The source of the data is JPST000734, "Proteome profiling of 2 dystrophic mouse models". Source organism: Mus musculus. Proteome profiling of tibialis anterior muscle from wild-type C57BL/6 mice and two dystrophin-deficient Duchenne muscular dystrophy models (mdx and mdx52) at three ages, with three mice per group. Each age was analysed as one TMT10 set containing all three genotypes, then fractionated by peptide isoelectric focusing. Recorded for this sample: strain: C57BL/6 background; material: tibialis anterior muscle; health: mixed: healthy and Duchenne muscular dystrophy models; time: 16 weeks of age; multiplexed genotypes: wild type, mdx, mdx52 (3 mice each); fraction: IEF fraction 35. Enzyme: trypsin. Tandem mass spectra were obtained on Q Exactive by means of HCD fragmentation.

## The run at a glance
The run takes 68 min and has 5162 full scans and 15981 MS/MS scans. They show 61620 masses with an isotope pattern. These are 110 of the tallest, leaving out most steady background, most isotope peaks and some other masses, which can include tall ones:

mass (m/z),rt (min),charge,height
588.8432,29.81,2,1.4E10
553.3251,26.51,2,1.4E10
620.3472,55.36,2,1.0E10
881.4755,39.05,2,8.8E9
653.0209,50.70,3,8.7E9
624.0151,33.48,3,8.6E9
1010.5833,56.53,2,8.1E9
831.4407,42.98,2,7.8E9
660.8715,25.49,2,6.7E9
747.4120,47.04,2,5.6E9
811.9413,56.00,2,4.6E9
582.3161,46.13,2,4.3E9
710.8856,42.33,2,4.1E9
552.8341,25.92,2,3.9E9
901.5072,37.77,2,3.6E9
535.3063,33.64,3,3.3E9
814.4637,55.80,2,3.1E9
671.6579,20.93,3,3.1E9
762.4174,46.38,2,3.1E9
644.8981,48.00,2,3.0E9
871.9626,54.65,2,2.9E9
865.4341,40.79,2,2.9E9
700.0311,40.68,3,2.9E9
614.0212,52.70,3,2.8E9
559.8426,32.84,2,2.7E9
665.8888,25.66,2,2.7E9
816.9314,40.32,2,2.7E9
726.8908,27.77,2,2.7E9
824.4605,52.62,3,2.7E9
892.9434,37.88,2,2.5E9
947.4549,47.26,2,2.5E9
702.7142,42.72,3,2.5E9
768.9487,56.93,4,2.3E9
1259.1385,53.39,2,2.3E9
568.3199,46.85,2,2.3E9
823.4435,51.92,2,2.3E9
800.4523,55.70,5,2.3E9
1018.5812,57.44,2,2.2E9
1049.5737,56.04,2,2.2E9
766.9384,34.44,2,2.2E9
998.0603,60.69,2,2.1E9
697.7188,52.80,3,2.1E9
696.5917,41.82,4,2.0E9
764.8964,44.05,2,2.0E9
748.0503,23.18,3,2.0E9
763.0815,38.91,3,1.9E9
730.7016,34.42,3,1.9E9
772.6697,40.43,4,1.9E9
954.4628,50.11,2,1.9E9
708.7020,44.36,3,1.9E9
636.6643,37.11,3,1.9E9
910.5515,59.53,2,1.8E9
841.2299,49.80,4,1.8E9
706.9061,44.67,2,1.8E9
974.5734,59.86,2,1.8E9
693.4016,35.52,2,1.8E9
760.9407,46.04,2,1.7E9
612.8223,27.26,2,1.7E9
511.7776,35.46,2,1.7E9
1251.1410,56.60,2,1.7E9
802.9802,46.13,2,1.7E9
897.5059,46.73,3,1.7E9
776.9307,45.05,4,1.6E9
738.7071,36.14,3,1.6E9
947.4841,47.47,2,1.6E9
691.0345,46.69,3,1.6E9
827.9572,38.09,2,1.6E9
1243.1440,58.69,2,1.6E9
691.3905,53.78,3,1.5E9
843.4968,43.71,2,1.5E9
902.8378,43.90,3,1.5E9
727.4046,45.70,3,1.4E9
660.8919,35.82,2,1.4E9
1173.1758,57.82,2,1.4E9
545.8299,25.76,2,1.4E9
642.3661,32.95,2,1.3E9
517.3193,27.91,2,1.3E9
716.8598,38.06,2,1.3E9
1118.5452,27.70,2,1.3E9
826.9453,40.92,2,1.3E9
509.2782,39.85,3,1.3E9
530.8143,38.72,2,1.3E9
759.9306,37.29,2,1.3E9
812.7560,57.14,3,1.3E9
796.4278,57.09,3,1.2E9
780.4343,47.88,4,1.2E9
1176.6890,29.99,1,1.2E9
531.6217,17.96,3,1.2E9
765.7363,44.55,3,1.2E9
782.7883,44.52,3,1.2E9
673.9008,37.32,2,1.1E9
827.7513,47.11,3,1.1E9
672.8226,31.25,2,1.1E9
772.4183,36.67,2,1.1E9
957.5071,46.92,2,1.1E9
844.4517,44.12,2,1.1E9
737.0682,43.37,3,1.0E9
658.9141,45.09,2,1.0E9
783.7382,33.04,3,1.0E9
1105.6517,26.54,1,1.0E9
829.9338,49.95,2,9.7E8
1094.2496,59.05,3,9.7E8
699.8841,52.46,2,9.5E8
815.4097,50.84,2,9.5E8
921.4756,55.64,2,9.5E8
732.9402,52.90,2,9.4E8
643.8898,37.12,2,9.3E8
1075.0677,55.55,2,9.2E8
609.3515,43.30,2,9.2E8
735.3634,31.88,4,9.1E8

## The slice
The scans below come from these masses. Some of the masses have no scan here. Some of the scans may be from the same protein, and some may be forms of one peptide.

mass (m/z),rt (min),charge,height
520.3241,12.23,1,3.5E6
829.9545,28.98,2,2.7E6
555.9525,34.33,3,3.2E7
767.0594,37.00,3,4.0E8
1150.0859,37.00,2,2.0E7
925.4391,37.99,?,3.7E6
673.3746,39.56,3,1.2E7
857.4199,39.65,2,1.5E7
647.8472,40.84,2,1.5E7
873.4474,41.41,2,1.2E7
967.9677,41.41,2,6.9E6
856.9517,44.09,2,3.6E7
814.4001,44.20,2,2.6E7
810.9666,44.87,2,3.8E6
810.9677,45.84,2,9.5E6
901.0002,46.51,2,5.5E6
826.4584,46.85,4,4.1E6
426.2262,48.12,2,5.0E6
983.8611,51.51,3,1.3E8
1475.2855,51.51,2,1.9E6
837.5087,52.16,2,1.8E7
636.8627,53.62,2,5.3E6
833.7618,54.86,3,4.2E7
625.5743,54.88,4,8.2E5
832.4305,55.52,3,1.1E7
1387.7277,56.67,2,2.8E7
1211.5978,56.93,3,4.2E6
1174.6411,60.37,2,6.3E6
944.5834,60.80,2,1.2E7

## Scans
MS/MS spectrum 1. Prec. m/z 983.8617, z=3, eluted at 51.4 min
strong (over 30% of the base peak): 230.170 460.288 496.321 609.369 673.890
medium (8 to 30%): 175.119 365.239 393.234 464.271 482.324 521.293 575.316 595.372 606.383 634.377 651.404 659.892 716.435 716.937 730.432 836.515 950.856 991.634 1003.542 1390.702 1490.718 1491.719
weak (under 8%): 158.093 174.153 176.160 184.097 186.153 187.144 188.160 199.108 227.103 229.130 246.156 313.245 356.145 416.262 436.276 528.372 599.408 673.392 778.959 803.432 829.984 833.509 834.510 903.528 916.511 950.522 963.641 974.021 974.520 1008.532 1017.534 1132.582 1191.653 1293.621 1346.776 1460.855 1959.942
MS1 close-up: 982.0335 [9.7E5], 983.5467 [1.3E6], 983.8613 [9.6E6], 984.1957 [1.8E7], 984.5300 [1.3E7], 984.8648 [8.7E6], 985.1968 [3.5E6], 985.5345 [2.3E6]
Leading candidate: [+229.1629]-YAGLK[+229.1629]PEELPTC[+57.0215]ESLK[+100.0160]DTIAR
Estimated probability: 90%
From: Phosphoglycerate mutase 2 (Pgam2, O70250)
Peak identities: 158.093 y1-NH3 | 175.119 y1 | 199.108 internal PT | 227.103 internal PE | 229.130 y2-NH3 | 230.170 cleaved tag | 246.156 y2 | 356.145 internal PEE | 365.239 a1 | 393.234 b1 | 436.276 a2 | 460.288 y4 | 464.271 b2 | 496.321 b5++ | 521.293 b3 | 528.372 internal GLK[+229.1629] | 575.316 y5 | 599.408 internal AGLK[+229.1629] | 606.383 a4 | 609.369 b7++ | 634.377 b4 | 673.890 b8++ | 730.432 b9++ | 778.959 b10++ | 803.432 y6 | 916.511 y7 | 963.641 a5 | 974.021 b13++ | 974.520 b13++ M+1 | 991.634 b5 | 1003.542 y8 | 1008.532 b14-H2O++ | 1017.534 b14++ | 1132.582 y9 | 1346.776 b8 | 1490.718 y12 | 1491.719 y12 M+1

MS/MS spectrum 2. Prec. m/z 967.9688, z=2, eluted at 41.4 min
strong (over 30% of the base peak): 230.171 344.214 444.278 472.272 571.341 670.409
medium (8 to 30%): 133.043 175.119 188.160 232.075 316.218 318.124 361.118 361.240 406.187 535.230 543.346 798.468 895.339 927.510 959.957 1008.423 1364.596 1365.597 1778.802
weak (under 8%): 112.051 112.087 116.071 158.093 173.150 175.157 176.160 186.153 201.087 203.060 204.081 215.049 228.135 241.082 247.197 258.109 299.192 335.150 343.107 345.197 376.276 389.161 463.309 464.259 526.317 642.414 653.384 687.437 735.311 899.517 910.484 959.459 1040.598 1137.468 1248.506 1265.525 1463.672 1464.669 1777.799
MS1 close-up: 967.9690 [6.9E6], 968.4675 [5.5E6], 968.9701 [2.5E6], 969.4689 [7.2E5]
Leading candidate: [+229.1629]-NQVVQEIC[+57.0215]AEEAC[+57.0215]R
Estimated probability: 99%
From: Collagen alpha-6(VI) chain (Col6a6, Q8C6K9)
Peak identities: 112.087 imm(R-NH3) | 133.043 imm(C(cam)) | 158.093 y1-NH3 | 175.119 y1 | 201.087 internal AE | 204.081 internal C[+57.0215]A-CO | 228.135 internal QV | 230.171 cleaved tag | 232.075 internal C[+57.0215]A | 258.109 internal QE | 316.218 a1 | 318.124 y2-NH3 | 335.150 y2 | 343.107 internal C[+57.0215]AE-H2O | 344.214 b1 | 361.118 internal C[+57.0215]AE | 389.161 y3-NH3 | 406.187 y3 | 444.278 a2 | 472.272 b2 | 535.230 y4 | 543.346 a3 | 571.341 b3 | 642.414 a4 | 653.384 b4-NH3 | 670.409 b4 | 735.311 y6 | 798.468 b5 | 895.339 y7 | 899.517 a6 | 910.484 b6-NH3 | 927.510 b6 | 959.459 parent-NH3++ | 959.957 parent-NH3++ M+1 | 1008.423 y8 | 1040.598 b7 | 1137.468 y9 | 1248.506 y10-NH3 | 1265.525 y10 | 1364.596 y11 | 1365.597 y11 M+1 | 1463.672 y12 | 1464.669 y12 M+1

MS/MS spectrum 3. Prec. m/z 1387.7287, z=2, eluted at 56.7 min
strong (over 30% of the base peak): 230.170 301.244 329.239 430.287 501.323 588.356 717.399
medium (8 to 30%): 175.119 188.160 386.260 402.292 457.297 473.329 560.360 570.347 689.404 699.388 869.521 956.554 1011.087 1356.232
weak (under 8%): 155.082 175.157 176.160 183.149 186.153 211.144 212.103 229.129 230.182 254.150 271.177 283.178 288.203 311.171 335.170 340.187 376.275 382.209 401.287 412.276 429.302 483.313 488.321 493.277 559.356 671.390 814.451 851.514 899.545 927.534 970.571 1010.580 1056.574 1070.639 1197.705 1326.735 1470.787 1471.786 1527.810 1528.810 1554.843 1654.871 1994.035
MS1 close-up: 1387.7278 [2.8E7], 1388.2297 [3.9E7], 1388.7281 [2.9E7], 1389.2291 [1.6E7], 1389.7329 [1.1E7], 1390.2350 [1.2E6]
Leading candidate: [+229.1629]-VTASEPLETM[+15.9949]GSEGALSPGGVASLLR
Estimated probability: 99%
From: Complement C4-B (C4b, P01029)
Peak identities: 155.082 internal PG | 175.119 y1 | 183.149 internal PL-CO | 211.144 internal PL | 212.103 internal PGG | 230.170 cleaved tag | 271.177 y2-NH3 | 288.203 y2 | 301.244 a1 | 311.171 internal PGGV | 329.239 b1 | 340.187 internal EPL | 382.209 internal PGGVA | 401.287 y3 | 402.292 a2 | 412.276 b2-H2O | 430.287 b2 | 473.329 a3 | 483.313 b3-H2O | 488.321 y4 | 501.323 b3 | 559.356 y5 | 560.360 a4 | 570.347 b4-H2O | 588.356 b4 | 689.404 a5 | 699.388 b5-H2O | 717.399 b5 | 814.451 b6 | 851.514 y9-H2O | 869.521 y9 | 899.545 a7 | 927.534 b7 | 956.554 y10 | 1056.574 b8 | 1197.705 y13 | 1326.735 y14 | 1470.787 y16 | 1471.786 y16 M+1 | 1654.871 y18-CH4SO

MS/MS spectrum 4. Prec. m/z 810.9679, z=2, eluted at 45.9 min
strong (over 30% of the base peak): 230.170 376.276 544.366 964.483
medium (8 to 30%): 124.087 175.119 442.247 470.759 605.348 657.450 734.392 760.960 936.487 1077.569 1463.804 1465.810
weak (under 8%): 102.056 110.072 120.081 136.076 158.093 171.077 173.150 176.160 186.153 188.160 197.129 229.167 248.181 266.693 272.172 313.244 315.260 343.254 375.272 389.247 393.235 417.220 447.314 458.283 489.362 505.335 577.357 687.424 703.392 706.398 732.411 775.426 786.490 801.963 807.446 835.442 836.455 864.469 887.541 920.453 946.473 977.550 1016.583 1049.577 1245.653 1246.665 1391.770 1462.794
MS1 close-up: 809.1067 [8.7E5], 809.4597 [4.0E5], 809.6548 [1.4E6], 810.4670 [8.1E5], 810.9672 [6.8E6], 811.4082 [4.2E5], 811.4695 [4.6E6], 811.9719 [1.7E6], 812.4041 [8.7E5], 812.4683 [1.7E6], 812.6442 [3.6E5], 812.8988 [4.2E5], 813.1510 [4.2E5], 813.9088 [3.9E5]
Leading candidate: [+229.1629]-FK[+100.0160]ETELPAK[+229.1629]
Estimated probability: 90%
From: Plectin (Plec, Q9QXS1)
Peak identities: 102.056 imm(E) | 120.081 imm(F) | 230.170 cleaved tag | 376.276 y1 | 447.314 y2 | 544.366 y3 | 577.357 a2 | 605.348 b2 | 657.450 y4 | 706.398 a3 | 734.392 b3 | 786.490 y5 | 801.963 parent-H2O++ | 807.446 a4 | 835.442 b4 | 887.541 y6 | 936.487 a5 | 946.473 b5-H2O | 964.483 b5 | 1016.583 y7 | 1049.577 a6 | 1077.569 b6 | 1245.653 b8 | 1246.665 b8 M+1

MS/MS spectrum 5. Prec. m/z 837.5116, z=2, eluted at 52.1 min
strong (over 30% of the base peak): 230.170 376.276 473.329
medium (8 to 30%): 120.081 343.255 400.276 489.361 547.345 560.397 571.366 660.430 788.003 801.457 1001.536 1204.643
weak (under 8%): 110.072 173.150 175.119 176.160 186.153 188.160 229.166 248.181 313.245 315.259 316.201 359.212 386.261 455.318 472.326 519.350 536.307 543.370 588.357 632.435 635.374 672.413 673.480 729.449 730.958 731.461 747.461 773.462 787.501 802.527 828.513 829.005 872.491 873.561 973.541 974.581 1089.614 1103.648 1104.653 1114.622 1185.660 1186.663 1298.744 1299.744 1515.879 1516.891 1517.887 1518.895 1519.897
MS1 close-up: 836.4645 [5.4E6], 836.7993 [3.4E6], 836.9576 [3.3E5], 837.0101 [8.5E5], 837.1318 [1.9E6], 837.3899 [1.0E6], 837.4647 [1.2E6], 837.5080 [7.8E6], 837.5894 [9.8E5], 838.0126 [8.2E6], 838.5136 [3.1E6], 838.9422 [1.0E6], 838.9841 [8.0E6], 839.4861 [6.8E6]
Leading candidate: [+229.1629]-LK[+100.0160]TEAEIALK[+229.1629]
Estimated probability: 90%
From: Plectin (Plec, Q9QXS1)
Peak identities: 230.170 cleaved tag | 315.259 a1 | 343.255 b1 | 376.276 y1 | 489.361 y2 | 543.370 a2 | 560.397 y3 | 571.366 b2 | 672.413 b3 | 673.480 y4 | 773.462 a4 | 801.457 b4 | 802.527 y5 | 872.491 b5 | 873.561 y6 | 973.541 a6 | 1001.536 b6 | 1103.648 y8 | 1114.622 b7 | 1185.660 b8 | 1186.663 b8 M+1 | 1298.744 b9 | 1299.744 b9 M+1

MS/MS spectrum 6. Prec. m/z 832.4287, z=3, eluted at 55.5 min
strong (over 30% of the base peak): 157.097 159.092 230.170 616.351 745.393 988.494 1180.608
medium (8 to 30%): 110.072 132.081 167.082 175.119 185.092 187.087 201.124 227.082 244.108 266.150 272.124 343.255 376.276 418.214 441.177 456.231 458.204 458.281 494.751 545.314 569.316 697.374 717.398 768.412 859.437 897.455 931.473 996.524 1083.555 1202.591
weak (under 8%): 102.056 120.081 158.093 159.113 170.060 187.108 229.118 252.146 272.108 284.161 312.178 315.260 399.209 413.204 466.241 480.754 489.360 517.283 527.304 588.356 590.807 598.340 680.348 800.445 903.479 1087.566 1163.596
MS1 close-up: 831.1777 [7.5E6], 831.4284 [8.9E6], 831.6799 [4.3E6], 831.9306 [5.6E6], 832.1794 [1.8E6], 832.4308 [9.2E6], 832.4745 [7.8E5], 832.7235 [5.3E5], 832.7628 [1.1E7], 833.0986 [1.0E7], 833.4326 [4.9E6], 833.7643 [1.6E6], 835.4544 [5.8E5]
Leading candidate: [+229.1629]-IDSAEWGVDLPSVEAQLGSHR
Estimated probability: 99%
From: Plectin (Plec, Q9QXS1)
Peak identities: 102.056 imm(E) | 110.072 imm(H) | 157.097 internal GV | 158.093 y1-NH3 | 159.092 imm(W) | 159.113 internal SV-CO | 167.082 internal PS-H2O | 175.119 y1 | 185.092 internal PS | 187.108 internal SV | 201.124 internal DL-CO | 229.118 internal DL | 230.170 cleaved tag | 244.108 internal WG | 266.150 internal PSV-H2O | 272.124 internal GVD | 284.161 internal PSV | 312.178 y2 | 315.260 a1 | 343.255 b1 | 399.209 y3 | 413.204 internal DLPS | 456.231 y4 | 458.204 internal WGVD | 458.281 b2 | 527.304 b3-H2O | 545.314 b3 | 569.316 y5 | 588.356 a4 | 590.807 y11++ | 598.340 b4-H2O | 616.351 b4 | 680.348 y6-NH3 | 697.374 y6 | 717.398 a5 | 745.393 b5 | 768.412 y7 | 897.455 y8 | 903.479 a6 | 931.473 b6 | 988.494 b7 | 996.524 y9 | 1083.555 y10 | 1087.566 b8 | 1180.608 y11 | 1202.591 b9

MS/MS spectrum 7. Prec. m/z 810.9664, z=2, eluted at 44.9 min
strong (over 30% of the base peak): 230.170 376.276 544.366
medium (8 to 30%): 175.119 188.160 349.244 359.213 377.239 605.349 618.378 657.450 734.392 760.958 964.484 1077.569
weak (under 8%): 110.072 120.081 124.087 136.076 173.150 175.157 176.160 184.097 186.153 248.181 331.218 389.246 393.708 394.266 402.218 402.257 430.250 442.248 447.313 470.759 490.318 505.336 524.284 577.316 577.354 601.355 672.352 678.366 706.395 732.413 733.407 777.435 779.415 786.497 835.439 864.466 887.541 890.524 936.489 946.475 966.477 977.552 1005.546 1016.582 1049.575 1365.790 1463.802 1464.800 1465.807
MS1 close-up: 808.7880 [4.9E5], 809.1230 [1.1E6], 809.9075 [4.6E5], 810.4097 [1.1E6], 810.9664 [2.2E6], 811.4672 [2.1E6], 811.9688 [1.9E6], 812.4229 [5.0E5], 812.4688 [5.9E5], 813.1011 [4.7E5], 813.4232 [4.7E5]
The same precursor as scan 4. The peaks in common include that scan's b6, y1, y2, y3, y4, y5, y6 and y7.
Leading candidate: [+229.1629]-FK[+100.0160]ETELPAK[+229.1629]
Estimated probability: 90%
From: Plectin (Plec, Q9QXS1)
Peak identities: 120.081 imm(F) | 230.170 cleaved tag | 349.244 a1 | 376.276 y1 | 377.239 b1 | 447.313 y2 | 544.366 y3 | 577.354 a2 | 605.349 b2 | 657.450 y4 | 706.395 a3 | 734.392 b3 | 786.497 y5 | 835.439 b4 | 887.541 y6 | 936.489 a5 | 946.475 b5-H2O | 964.484 b5 | 1016.582 y7 | 1049.575 a6 | 1077.569 b6

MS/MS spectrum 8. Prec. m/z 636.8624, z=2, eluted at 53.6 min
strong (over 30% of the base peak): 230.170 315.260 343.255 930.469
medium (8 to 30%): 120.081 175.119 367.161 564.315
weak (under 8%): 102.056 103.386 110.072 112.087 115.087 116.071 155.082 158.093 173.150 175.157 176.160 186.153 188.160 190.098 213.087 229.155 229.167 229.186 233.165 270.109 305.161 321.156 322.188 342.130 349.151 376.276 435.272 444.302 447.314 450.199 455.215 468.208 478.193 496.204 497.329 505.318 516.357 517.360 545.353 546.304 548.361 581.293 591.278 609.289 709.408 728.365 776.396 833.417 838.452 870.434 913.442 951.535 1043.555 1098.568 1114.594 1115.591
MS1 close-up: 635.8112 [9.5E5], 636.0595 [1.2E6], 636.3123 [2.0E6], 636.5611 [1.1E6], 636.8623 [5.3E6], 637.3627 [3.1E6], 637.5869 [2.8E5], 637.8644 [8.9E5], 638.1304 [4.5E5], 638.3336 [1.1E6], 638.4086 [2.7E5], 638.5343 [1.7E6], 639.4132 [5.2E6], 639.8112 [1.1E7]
Leading candidate: [+229.1629]-LPGPDELFR
Estimated probability: 99%
From: UPF0690 protein C1orf52 homolog (Q9CWU4)
Peak identities: 102.056 imm(E) | 112.087 imm(R-NH3) | 120.081 imm(F) | 155.082 internal PG | 158.093 y1-NH3 | 175.119 y1 | 213.087 internal PD | 230.170 cleaved tag | 270.109 internal GPD | 305.161 y2-NH3 | 315.260 a1 | 322.188 y2 | 342.130 internal PDE | 343.255 b1 | 367.161 internal PGPD | 435.272 y3 | 455.215 internal PDEL | 496.204 internal PGPDE | 497.329 b3 | 546.304 y4-H2O | 564.315 y4 | 609.289 internal PGPDEL | 709.408 b5 | 776.396 y6 | 833.417 y7 | 838.452 b6 | 913.442 y8-NH3 | 930.469 y8 | 951.535 b7

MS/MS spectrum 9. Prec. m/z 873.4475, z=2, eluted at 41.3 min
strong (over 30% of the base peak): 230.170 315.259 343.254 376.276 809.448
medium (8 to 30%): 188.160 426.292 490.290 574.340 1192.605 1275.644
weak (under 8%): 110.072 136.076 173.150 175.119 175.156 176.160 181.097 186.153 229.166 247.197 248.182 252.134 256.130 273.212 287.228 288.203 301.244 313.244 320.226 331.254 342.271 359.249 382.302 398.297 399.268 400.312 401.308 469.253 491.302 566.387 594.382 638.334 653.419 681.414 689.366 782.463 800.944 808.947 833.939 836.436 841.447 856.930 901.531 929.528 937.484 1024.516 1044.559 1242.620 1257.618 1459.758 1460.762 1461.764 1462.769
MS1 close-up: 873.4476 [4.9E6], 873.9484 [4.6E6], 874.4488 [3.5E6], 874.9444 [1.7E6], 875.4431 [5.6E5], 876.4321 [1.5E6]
Leading candidate: [+229.1629]-IM[+15.9949]PASTFDM[+15.9949]DK[+229.1629]
Estimated probability: 99%
From: Carnosine N-methyltransferase (Carnmt1, Q80UY1)
Peak identities: 230.170 cleaved tag | 256.130 internal PAS | 315.259 a1 | 343.254 b1 | 359.249 y1-NH3 | 376.276 y1 | 426.292 b2-CH4SO | 490.290 b2 | 491.302 y2 | 574.340 y3-CH4SO | 594.382 b4-CH4SO | 638.334 y3 | 681.414 b5-CH4SO | 689.366 y4-CH4SO | 782.463 b6-CH4SO | 836.436 y5-CH4SO | 841.447 parent-CH4SO++ | 929.528 b7-CH4SO | 937.484 y6-CH4SO | 1024.516 y7-CH4SO | 1044.559 b8-CH4SO | 1192.605 y9-CH4SO

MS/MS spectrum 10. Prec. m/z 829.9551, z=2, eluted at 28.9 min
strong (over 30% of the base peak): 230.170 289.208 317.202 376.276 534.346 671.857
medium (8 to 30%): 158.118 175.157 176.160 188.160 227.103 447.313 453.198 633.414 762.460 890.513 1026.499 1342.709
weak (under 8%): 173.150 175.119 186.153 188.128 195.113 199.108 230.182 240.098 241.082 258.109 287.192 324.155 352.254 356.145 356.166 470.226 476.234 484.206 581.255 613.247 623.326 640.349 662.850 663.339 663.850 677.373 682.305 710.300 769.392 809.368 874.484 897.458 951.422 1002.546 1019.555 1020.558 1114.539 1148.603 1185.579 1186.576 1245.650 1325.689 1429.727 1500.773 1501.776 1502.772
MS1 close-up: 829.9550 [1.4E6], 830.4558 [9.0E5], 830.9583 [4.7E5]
Leading candidate: [+229.1629]-SPPEEQEVSAK[+229.1629]
Estimated probability: 99%
From: Calcium-independent phospholipase A2-gamma (Pnpla8, Q8K1N1)
Peak identities: 195.113 internal PP | 199.108 internal PE-CO | 227.103 internal PE | 230.170 cleaved tag | 240.098 internal EQ-H2O | 258.109 internal EQ | 289.208 a1 | 317.202 b1 | 324.155 internal PPE | 356.145 internal PEE | 376.276 y1 | 447.313 y2 | 453.198 internal PPEE | 484.206 internal PEEQ | 534.346 y3 | 581.255 internal PPEEQ | 613.247 internal PEEQE | 623.326 y9++ | 633.414 y4 | 640.349 b4 | 662.850 y10-H2O++ | 663.339 y10-NH3++ | 671.857 y10++ | 710.300 internal PPEEQE | 762.460 y5 | 769.392 b5 | 890.513 y6 | 897.458 b6 | 1019.555 y7 | 1020.558 y7 M+1 | 1026.499 b7 | 1148.603 y8 | 1245.650 y9 | 1325.689 y10-NH3 | 1342.709 y10

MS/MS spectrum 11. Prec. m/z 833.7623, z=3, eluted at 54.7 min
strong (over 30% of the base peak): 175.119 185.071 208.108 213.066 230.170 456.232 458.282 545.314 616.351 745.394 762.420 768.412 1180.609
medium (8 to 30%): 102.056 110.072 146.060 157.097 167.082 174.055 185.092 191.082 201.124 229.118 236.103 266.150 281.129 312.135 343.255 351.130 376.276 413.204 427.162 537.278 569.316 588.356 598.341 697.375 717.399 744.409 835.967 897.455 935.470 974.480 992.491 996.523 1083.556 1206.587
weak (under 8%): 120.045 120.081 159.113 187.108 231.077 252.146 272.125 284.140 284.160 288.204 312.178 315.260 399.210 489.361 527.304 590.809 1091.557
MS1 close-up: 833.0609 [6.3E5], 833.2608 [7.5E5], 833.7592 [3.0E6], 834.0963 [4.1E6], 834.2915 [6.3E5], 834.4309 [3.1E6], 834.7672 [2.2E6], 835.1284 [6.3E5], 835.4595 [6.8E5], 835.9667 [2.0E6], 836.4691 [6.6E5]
Against scan 6, this peptide measures about 4.00 Da heavier. Recurring here: scan 6's y5, y6, y7, y8, y9, y10, y11 and y11++. Shifted by that mass: scan 6's b6 to 935.470, b7 to 992.491, b8 to 1091.557, b9 to 1206.587.
Leading candidate: [+229.1629]-IDSAEW[+3.9949]GVDLPSVEAQLGSHR
Estimated probability: 90%
From: Plectin (Plec, Q9QXS1)
Peak identities: 102.056 imm(E) | 110.072 imm(H) | 157.097 internal GV | 159.113 internal SV-CO | 167.082 internal PS-H2O | 175.119 y1 | 185.092 internal PS | 187.108 internal SV | 201.124 internal DL-CO | 229.118 internal DL | 230.170 cleaved tag | 266.150 internal PSV-H2O | 272.125 internal GVD | 284.160 internal PSV | 312.178 y2 | 315.260 a1 | 343.255 b1 | 399.210 y3 | 413.204 internal DLPS | 456.232 y4 | 458.282 b2 | 527.304 b3-H2O | 545.314 b3 | 569.316 y5 | 588.356 a4 | 590.809 y11++ | 598.341 b4-H2O | 616.351 b4 | 697.375 y6 | 717.399 a5 | 745.394 b5 | 768.412 y7 | 897.455 y8 | 935.470 b6 | 974.480 b7-H2O | 992.491 b7 | 996.523 y9 | 1083.556 y10 | 1091.557 b8 | 1180.609 y11 | 1206.587 b9

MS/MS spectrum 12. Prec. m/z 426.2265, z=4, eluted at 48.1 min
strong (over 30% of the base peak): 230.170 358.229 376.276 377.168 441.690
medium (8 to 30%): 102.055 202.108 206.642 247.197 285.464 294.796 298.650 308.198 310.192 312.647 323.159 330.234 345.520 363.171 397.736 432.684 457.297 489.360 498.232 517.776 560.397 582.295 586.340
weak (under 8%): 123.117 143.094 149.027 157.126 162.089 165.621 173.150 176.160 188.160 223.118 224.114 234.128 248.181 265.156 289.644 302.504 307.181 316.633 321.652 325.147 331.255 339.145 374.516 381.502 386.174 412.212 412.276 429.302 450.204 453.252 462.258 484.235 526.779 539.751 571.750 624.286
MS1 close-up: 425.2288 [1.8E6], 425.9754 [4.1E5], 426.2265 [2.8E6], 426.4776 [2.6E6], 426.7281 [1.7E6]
Leading candidate: [+229.1629]-QVEEEIM[+15.9949]ALK[+229.1629] with a calcium ion in place of two protons (+37.947 Da); the site is not settled
Estimated probability: 90%
From: Plectin (Plec, Q9QXS1)
Peak identities: 102.055 imm(E) | 230.170 cleaved tag | 330.234 a1 | 358.229 b1 | 376.276 y1 | 429.302 a2 | 457.297 b2 | 489.360 y2 | 560.397 y3 | 624.286 b3

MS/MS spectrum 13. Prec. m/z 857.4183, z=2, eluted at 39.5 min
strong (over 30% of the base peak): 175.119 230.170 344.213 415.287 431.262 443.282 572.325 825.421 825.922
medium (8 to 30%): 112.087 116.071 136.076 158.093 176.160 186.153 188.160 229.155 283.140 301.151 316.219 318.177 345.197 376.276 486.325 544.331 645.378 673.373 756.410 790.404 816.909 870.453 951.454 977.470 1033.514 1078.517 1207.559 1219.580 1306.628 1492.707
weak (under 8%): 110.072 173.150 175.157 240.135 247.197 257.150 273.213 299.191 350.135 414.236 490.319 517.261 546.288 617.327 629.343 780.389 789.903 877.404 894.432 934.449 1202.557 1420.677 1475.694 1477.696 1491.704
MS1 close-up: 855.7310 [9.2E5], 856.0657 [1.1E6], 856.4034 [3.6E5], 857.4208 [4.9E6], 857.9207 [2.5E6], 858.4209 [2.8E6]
Leading candidate: [+229.1629]-NVETM[+15.9949]NYADIE[+14.0157]R
Estimated probability: 90%
From: Dihydrolipoyllysine-residue succinyltransferase component of 2-oxoglutarate dehydrogenase complex, mitochondrial (Dlst, Q9D2G2)
Peak identities: 112.087 imm(R-NH3) | 136.076 imm(Y) | 158.093 y1-NH3 | 175.119 y1 | 229.155 internal IE[+14.0157]-CO | 230.170 cleaved tag | 257.150 internal IE[+14.0157] | 301.151 y2-NH3 | 316.219 a1 | 318.177 y2 | 344.213 b1 | 350.135 internal YAD | 414.236 y3-NH3 | 415.287 a2 | 431.262 y3 | 443.282 b2 | 544.331 a3 | 546.288 y4 | 572.325 b3 | 617.327 y5 | 645.378 a4 | 673.373 b4 | 756.410 b5-CH4SO | 780.389 y6 | 825.421 parent-CH4SO++ | 825.922 parent-CH4SO++ M+1 | 870.453 b6-CH4SO | 877.404 y7-NH3 | 894.432 y7 | 934.449 b6 | 977.470 y8-CH4SO | 1033.514 b7-CH4SO | 1078.517 y9-CH4SO | 1207.559 y10-CH4SO | 1219.580 b9-CH4SO | 1306.628 y11-CH4SO

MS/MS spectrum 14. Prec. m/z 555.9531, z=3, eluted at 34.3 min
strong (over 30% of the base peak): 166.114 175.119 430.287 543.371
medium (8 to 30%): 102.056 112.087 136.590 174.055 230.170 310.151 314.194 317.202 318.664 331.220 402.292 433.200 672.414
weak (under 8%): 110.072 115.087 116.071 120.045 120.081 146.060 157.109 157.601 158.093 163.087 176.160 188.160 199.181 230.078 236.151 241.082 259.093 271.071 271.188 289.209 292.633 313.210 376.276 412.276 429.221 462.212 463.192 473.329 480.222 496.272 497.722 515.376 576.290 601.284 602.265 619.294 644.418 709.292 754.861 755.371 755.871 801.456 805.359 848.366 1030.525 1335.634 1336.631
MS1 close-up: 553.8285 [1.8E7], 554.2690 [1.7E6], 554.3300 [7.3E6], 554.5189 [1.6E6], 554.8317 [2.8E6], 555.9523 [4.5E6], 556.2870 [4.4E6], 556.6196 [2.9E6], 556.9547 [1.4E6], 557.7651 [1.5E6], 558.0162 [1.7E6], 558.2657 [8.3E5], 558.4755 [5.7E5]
Leading candidate: [+229.1629]-SLIEEGGDW[+3.9949]DRR
Estimated probability: 90%
From: 26S proteasome non-ATPase regulatory subunit 6 (Psmd6, Q99JI4)
Peak identities: 102.056 imm(E) | 112.087 imm(R-NH3) | 157.109 y1-H2O | 157.601 y2-NH3++ | 158.093 y1-NH3 | 166.114 y2++ | 175.119 y1 | 230.078 internal GGD | 230.170 cleaved tag | 241.082 internal EE-H2O | 259.093 internal EE | 289.209 a1 | 310.151 y4-NH3++ | 313.210 y2-H2O | 314.194 y2-NH3 | 317.202 b1 | 318.664 y4++ | 331.220 y2 | 402.292 a2 | 412.276 b2-H2O | 429.221 y3-NH3 | 430.287 b2 | 433.200 y7++ | 462.212 internal W[+3.9949]DR | 497.722 y8++ | 515.376 a3 | 543.371 b3 | 619.294 y4-NH3 | 644.418 a4 | 672.414 b4 | 801.456 b5 | 848.366 y7-NH3 | 1030.525 b8 | 1335.634 b10 | 1336.631 b10 M+1

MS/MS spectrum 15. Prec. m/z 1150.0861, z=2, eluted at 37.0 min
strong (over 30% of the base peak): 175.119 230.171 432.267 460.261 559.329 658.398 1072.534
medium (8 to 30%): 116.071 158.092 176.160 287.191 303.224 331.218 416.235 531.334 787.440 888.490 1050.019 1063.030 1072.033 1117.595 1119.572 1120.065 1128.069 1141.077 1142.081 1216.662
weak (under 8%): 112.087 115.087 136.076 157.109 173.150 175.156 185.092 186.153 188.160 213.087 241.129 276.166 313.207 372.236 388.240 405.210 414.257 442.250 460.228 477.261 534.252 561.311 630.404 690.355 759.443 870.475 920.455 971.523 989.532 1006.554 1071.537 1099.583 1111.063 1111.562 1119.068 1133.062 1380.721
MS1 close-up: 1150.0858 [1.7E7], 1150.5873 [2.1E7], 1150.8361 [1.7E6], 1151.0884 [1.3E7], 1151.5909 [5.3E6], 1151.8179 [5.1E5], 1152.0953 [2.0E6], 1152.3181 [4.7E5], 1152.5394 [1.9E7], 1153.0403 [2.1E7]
Leading candidate: [+229.1629]-TEVVETTQVYTEEETRR
Estimated probability: 98%
From: Plectin (Plec, Q9QXS1)
Peak identities: 112.087 imm(R-NH3) | 136.076 imm(Y) | 157.109 y1-H2O | 158.092 y1-NH3 | 175.119 y1 | 230.171 cleaved tag | 303.224 a1 | 313.207 y2-H2O | 331.218 b1 | 414.257 y3-H2O | 432.267 y3 | 442.250 b2-H2O | 460.261 b2 | 531.334 a3 | 559.329 b3 | 561.311 y4 | 630.404 a4 | 658.398 b4 | 690.355 y5 | 759.443 a5 | 787.440 b5 | 870.475 b6-H2O | 888.490 b6 | 971.523 b7-H2O | 989.532 b7 | 1063.030 b16++ | 1099.583 b8-H2O | 1117.595 b8 | 1141.077 parent-H2O++ | 1216.662 b9

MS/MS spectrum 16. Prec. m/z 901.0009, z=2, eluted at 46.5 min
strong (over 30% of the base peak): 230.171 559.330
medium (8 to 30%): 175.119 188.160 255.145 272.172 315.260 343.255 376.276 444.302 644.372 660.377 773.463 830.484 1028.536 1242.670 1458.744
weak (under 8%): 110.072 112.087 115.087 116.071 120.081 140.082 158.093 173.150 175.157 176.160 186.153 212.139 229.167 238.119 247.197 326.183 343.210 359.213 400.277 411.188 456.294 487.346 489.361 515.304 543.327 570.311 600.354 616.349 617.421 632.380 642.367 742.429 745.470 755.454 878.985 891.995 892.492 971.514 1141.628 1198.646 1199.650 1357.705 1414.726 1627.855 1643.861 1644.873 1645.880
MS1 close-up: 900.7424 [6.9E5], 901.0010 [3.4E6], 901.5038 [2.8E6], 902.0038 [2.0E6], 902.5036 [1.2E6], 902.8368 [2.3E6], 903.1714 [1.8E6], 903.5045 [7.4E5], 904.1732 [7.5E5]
Leading candidate: [+229.1629]-ITDTIGPTETSIAPR
Estimated probability: 99%
From: BMP-2-inducible protein kinase (Bmp2k, Q91Z96)
Peak identities: 112.087 imm(R-NH3) | 158.093 y1-NH3 | 175.119 y1 | 230.171 cleaved tag | 255.145 y2-NH3 | 272.172 y2 | 315.260 a1 | 326.183 y3-NH3 | 343.210 y3 | 343.255 b1 | 444.302 b2 | 456.294 y4 | 543.327 y5 | 559.330 b3 | 632.380 a4 | 642.367 b4-H2O | 644.372 y6 | 660.377 b4 | 745.470 a5 | 755.454 b5-H2O | 773.463 b5 | 830.484 b6 | 891.995 parent-H2O++ | 892.492 parent-NH3++ | 971.514 y9 | 1028.536 y10 | 1141.628 y11 | 1242.670 y12 | 1357.705 y13 | 1458.744 y14

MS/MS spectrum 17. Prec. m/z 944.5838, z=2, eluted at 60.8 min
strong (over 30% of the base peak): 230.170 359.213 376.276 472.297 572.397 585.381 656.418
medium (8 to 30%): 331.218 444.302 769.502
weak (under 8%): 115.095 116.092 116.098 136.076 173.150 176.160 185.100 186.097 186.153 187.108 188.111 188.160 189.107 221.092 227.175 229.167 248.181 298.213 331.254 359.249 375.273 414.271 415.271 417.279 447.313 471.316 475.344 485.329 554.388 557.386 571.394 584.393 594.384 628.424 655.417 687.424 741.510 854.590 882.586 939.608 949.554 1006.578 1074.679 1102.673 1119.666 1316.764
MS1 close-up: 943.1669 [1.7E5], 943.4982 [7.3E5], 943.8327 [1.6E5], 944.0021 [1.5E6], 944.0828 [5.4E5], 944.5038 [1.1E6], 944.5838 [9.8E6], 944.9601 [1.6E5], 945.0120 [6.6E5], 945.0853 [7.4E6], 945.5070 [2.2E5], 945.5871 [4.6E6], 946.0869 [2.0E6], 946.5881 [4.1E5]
Leading candidate: [+229.1629]-EILALIGYVDPVK[+229.1629]
Estimated probability: 99%
From: Calcium-independent phospholipase A2-gamma (Pnpla8, Q8K1N1)
Peak identities: 136.076 imm(Y) | 221.092 internal GY | 227.175 internal IL | 230.170 cleaved tag | 298.213 internal ILA | 331.218 a1 | 359.213 b1 | 359.249 y1-NH3 | 376.276 y1 | 444.302 a2 | 472.297 b2 | 475.344 y2 | 554.388 y3-H2O | 557.386 a3 | 572.397 y3 | 585.381 b3 | 628.424 a4 | 656.418 b4 | 687.424 y4 | 741.510 a5 | 769.502 b5 | 854.590 a6 | 882.586 b6 | 939.608 b7 | 949.554 y6 | 1006.578 y7 | 1074.679 a8 | 1102.673 b8 | 1119.666 y8 | 1316.764 b10

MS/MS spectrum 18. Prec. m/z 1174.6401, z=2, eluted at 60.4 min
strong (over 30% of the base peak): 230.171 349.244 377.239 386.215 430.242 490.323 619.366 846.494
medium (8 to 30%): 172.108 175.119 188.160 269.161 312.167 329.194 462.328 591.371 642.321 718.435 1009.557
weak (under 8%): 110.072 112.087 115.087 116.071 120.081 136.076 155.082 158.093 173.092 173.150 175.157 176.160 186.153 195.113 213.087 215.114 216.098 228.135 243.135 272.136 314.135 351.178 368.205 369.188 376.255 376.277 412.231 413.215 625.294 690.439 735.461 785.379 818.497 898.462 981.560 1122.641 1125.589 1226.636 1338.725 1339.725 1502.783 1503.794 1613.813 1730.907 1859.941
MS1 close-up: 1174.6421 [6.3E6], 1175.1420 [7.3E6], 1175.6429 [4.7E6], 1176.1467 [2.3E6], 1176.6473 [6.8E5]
Leading candidate: [+229.1629]-FLEVQYLTGGLIE[+14.0157]PDTPGR
Estimated probability: 90%
From: Plectin (Plec, Q9QXS1)
Peak identities: 112.087 imm(R-NH3) | 120.081 imm(F) | 136.076 imm(Y) | 155.082 internal PG | 158.093 y1-NH3 | 175.119 y1 | 213.087 internal PD | 215.114 y2-NH3 | 216.098 internal TGG | 228.135 internal VQ | 230.171 cleaved tag | 243.135 internal LE | 312.167 y3-NH3 | 314.135 internal PDT | 329.194 y3 | 349.244 a1 | 377.239 b1 | 412.231 y4-H2O | 413.215 y4-NH3 | 430.242 y4 | 462.328 a2 | 490.323 b2 | 591.371 a3 | 619.366 b3 | 625.294 y6-NH3 | 642.321 y6 | 690.439 a4 | 718.435 b4 | 785.379 y7 | 818.497 a5 | 846.494 b5 | 898.462 y8 | 981.560 a6 | 1009.557 b6 | 1122.641 b7 | 1125.589 y11 | 1226.636 y12 | 1339.725 y13 | 1502.783 y14 | 1613.813 y15-NH3

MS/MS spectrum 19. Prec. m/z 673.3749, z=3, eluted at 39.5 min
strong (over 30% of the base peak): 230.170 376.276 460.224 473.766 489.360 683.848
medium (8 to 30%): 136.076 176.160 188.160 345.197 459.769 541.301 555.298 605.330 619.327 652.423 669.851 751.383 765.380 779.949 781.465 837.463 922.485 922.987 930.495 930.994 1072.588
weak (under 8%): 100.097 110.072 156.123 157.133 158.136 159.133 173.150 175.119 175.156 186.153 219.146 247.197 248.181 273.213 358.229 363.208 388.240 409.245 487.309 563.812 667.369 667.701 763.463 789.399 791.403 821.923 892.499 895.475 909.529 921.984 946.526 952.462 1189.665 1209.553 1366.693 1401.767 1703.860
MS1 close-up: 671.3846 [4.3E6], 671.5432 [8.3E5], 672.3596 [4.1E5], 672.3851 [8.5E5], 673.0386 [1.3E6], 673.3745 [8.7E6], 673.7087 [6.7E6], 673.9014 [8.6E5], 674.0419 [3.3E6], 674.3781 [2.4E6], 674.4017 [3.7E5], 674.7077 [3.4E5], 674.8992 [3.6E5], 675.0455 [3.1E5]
Leading candidate: [+229.1629]-DDK[+229.1629]EYQEYLK[+229.1629]
Estimated probability: 99%
From: RNA guanine-N7 methyltransferase activating subunit (Ramac, Q9CQY2)
Peak identities: 136.076 imm(Y) | 230.170 cleaved tag | 345.197 b1 | 376.276 y1 | 409.245 b3++ | 460.224 b2 | 473.766 b4++ | 487.309 internal K[+229.1629]E | 489.360 y2 | 555.298 b5++ | 619.327 b6++ | 652.423 y3 | 667.369 parent-H2O+++ | 667.701 parent-NH3+++ | 683.848 b7++ | 763.463 y4-H2O | 765.380 b8++ | 779.949 y8++ | 781.465 y4 | 821.923 b9++ | 837.463 y9++ | 892.499 y5-NH3 | 909.529 y5 | 946.526 b4 | 1072.588 y6 | 1366.693 b7

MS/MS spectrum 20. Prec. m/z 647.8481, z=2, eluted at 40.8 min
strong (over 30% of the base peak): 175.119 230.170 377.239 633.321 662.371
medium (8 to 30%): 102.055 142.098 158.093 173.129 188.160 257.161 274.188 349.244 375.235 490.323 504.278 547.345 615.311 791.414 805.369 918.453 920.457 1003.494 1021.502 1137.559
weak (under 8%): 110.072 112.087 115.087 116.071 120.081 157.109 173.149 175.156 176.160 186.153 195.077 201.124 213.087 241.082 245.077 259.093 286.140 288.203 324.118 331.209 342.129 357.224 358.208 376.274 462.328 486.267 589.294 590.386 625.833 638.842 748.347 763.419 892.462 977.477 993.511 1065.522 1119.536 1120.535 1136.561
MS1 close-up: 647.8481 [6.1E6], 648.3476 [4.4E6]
Leading candidate: [+229.1629]-FLGDEETVR
Estimated probability: 99%
From: Phosphoglycerate mutase 2 (Pgam2, O70250) (or a close relative)
Peak identities: 102.055 imm(E) | 112.087 imm(R-NH3) | 120.081 imm(F) | 157.109 y1-H2O | 158.093 y1-NH3 | 173.129 internal TV-CO | 175.119 y1 | 201.124 internal TV | 230.170 cleaved tag | 241.082 internal EE-H2O | 245.077 internal DE | 257.161 y2-NH3 | 259.093 internal EE | 274.188 y2 | 286.140 internal LGD | 349.244 a1 | 357.224 y3-H2O | 358.208 y3-NH3 | 375.235 y3 | 377.239 b1 | 462.328 a2 | 486.267 y4-H2O | 490.323 b2 | 504.278 y4 | 547.345 b3 | 615.311 y5-H2O | 633.321 y5 | 638.842 parent-H2O++ | 662.371 b4 | 748.347 y6 | 763.419 a5 | 791.414 b5 | 805.369 y7 | 892.462 a6 | 918.453 y8 | 920.457 b6 | 993.511 a7 | 1003.494 b7-H2O | 1021.502 b7

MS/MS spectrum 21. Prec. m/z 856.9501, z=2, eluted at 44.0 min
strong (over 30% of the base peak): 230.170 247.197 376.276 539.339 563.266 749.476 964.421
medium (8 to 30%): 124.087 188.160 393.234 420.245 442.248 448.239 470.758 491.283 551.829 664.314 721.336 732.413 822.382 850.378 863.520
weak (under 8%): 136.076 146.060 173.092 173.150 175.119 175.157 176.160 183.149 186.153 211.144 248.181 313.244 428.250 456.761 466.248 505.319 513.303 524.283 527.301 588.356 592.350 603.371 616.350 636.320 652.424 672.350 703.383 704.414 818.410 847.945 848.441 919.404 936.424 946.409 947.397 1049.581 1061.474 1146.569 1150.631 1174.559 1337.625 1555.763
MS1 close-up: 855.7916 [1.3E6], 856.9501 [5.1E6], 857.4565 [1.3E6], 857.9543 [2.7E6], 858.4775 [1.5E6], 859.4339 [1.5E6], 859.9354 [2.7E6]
Leading candidate: [+229.1629]-W[+31.9898]DTGENPIYK[+229.1629]
Estimated probability: 90%
From: Integrin beta-1 (Itgb1, P09055)
Peak identities: 136.076 imm(Y) | 183.149 internal PI-CO | 211.144 internal PI | 230.170 cleaved tag | 376.276 y1 | 420.245 a1 | 448.239 b1 | 539.339 y2 | 563.266 b2 | 636.320 a3 | 652.424 y3 | 664.314 b3 | 721.336 b4 | 749.476 y4 | 822.382 a5 | 847.945 parent-H2O++ | 848.441 parent-NH3++ | 850.378 b5 | 863.520 y5 | 936.424 a6 | 946.409 b6-H2O | 947.397 b6-NH3 | 964.421 b6 | 1049.581 y7 | 1061.474 b7 | 1146.569 a8 | 1150.631 y8 | 1174.559 b8 | 1337.625 b9

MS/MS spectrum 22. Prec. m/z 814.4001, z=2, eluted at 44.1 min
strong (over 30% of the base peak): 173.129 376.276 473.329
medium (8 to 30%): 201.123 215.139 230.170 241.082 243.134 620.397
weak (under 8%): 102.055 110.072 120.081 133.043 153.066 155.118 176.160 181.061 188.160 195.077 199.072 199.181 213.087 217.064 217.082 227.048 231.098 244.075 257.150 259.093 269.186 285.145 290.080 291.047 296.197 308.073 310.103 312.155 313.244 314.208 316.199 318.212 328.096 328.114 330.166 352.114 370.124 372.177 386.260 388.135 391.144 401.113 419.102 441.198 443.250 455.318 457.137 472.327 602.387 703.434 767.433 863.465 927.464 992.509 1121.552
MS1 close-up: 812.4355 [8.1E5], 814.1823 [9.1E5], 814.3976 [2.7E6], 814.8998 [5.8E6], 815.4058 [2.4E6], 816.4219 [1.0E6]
Leading candidate: no confident match

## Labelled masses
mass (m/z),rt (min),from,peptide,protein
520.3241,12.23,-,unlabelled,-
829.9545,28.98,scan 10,[+229.1629]-SPPEEQEVSAK[+229.1629],Pnpla8
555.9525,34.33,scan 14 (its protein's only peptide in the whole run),[+229.1629]-SLIEEGGDW[+3.9949]DRR,Psmd6 (rests on one peptide)
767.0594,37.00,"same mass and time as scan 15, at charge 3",[+229.1629]-TEVVETTQVYTEEETRR,Plec
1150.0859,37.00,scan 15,[+229.1629]-TEVVETTQVYTEEETRR,Plec
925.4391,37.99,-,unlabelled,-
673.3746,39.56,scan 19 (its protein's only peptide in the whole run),[+229.1629]-DDK[+229.1629]EYQEYLK[+229.1629],Ramac (rests on one peptide)
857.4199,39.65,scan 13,[+229.1629]-NVETM[+15.9949]NYADIE[+14.0157]R,Dlst
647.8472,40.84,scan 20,[+229.1629]-FLGDEETVR,Pgam2 (or a close relative)
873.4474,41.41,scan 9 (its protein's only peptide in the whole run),[+229.1629]-IM[+15.9949]PASTFDM[+15.9949]DK[+229.1629],Carnmt1 (rests on one peptide)
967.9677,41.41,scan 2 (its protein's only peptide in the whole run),[+229.1629]-NQVVQEIC[+57.0215]AEEAC[+57.0215]R,Col6a6 (rests on one peptide)
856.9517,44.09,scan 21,[+229.1629]-W[+31.9898]DTGENPIYK[+229.1629],Itgb1
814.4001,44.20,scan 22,unlabelled,-
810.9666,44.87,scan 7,[+229.1629]-FK[+100.0160]ETELPAK[+229.1629],Plec
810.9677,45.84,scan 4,[+229.1629]-FK[+100.0160]ETELPAK[+229.1629],Plec
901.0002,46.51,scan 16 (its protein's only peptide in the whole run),[+229.1629]-ITDTIGPTETSIAPR,Bmp2k (rests on one peptide)
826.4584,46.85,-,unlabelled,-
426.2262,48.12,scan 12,[+229.1629]-QVEEEIM[+15.9949]ALK[+229.1629] with a calcium ion in place of two protons (+37.947 Da); the site is not settled,Plec
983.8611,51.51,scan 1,[+229.1629]-YAGLK[+229.1629]PEELPTC[+57.0215]ESLK[+100.0160]DTIAR,Pgam2
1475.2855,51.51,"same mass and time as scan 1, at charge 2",[+229.1629]-YAGLK[+229.1629]PEELPTC[+57.0215]ESLK[+100.0160]DTIAR,Pgam2
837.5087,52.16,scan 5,[+229.1629]-LK[+100.0160]TEAEIALK[+229.1629],Plec
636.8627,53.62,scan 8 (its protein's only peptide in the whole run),[+229.1629]-LPGPDELFR,UPF0690 protein C1orf52 homolog (Q9CWU4) (rests on one peptide)
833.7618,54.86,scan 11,[+229.1629]-IDSAEW[+3.9949]GVDLPSVEAQLGSHR,Plec
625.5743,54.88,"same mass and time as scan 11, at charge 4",[+229.1629]-IDSAEW[+3.9949]GVDLPSVEAQLGSHR,Plec
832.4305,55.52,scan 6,[+229.1629]-IDSAEWGVDLPSVEAQLGSHR,Plec
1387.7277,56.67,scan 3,[+229.1629]-VTASEPLETM[+15.9949]GSEGALSPGGVASLLR,C4b
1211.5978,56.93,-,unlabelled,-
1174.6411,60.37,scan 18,[+229.1629]-FLEVQYLTGGLIE[+14.0157]PDTPGR,Plec
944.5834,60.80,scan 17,[+229.1629]-EILALIGYVDPVK[+229.1629],Pnpla8

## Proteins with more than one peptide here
- Scans 1 and 20: 2 peptides of Phosphoglycerate mutase 2 (Pgam2, O70250). These scans cover residues 142-162 and 232-240 of its 253 residues. 1 of the peptides could also come from a close relative.
- Scans 4, 5, 6, 7, 11, 12, 15 and 18: 6 peptides of Plectin (Plec, Q9QXS1). These scans cover residues 472-480, 684-704, 1993-2002, 2067-2076, 3693-3709 and 4531-4549 of its 4691 residues.
- Scans 10 and 17: 2 peptides of Calcium-independent phospholipase A2-gamma (Pnpla8, Q8K1N1). These scans cover residues 313-323 and 420-432 of its 776 residues.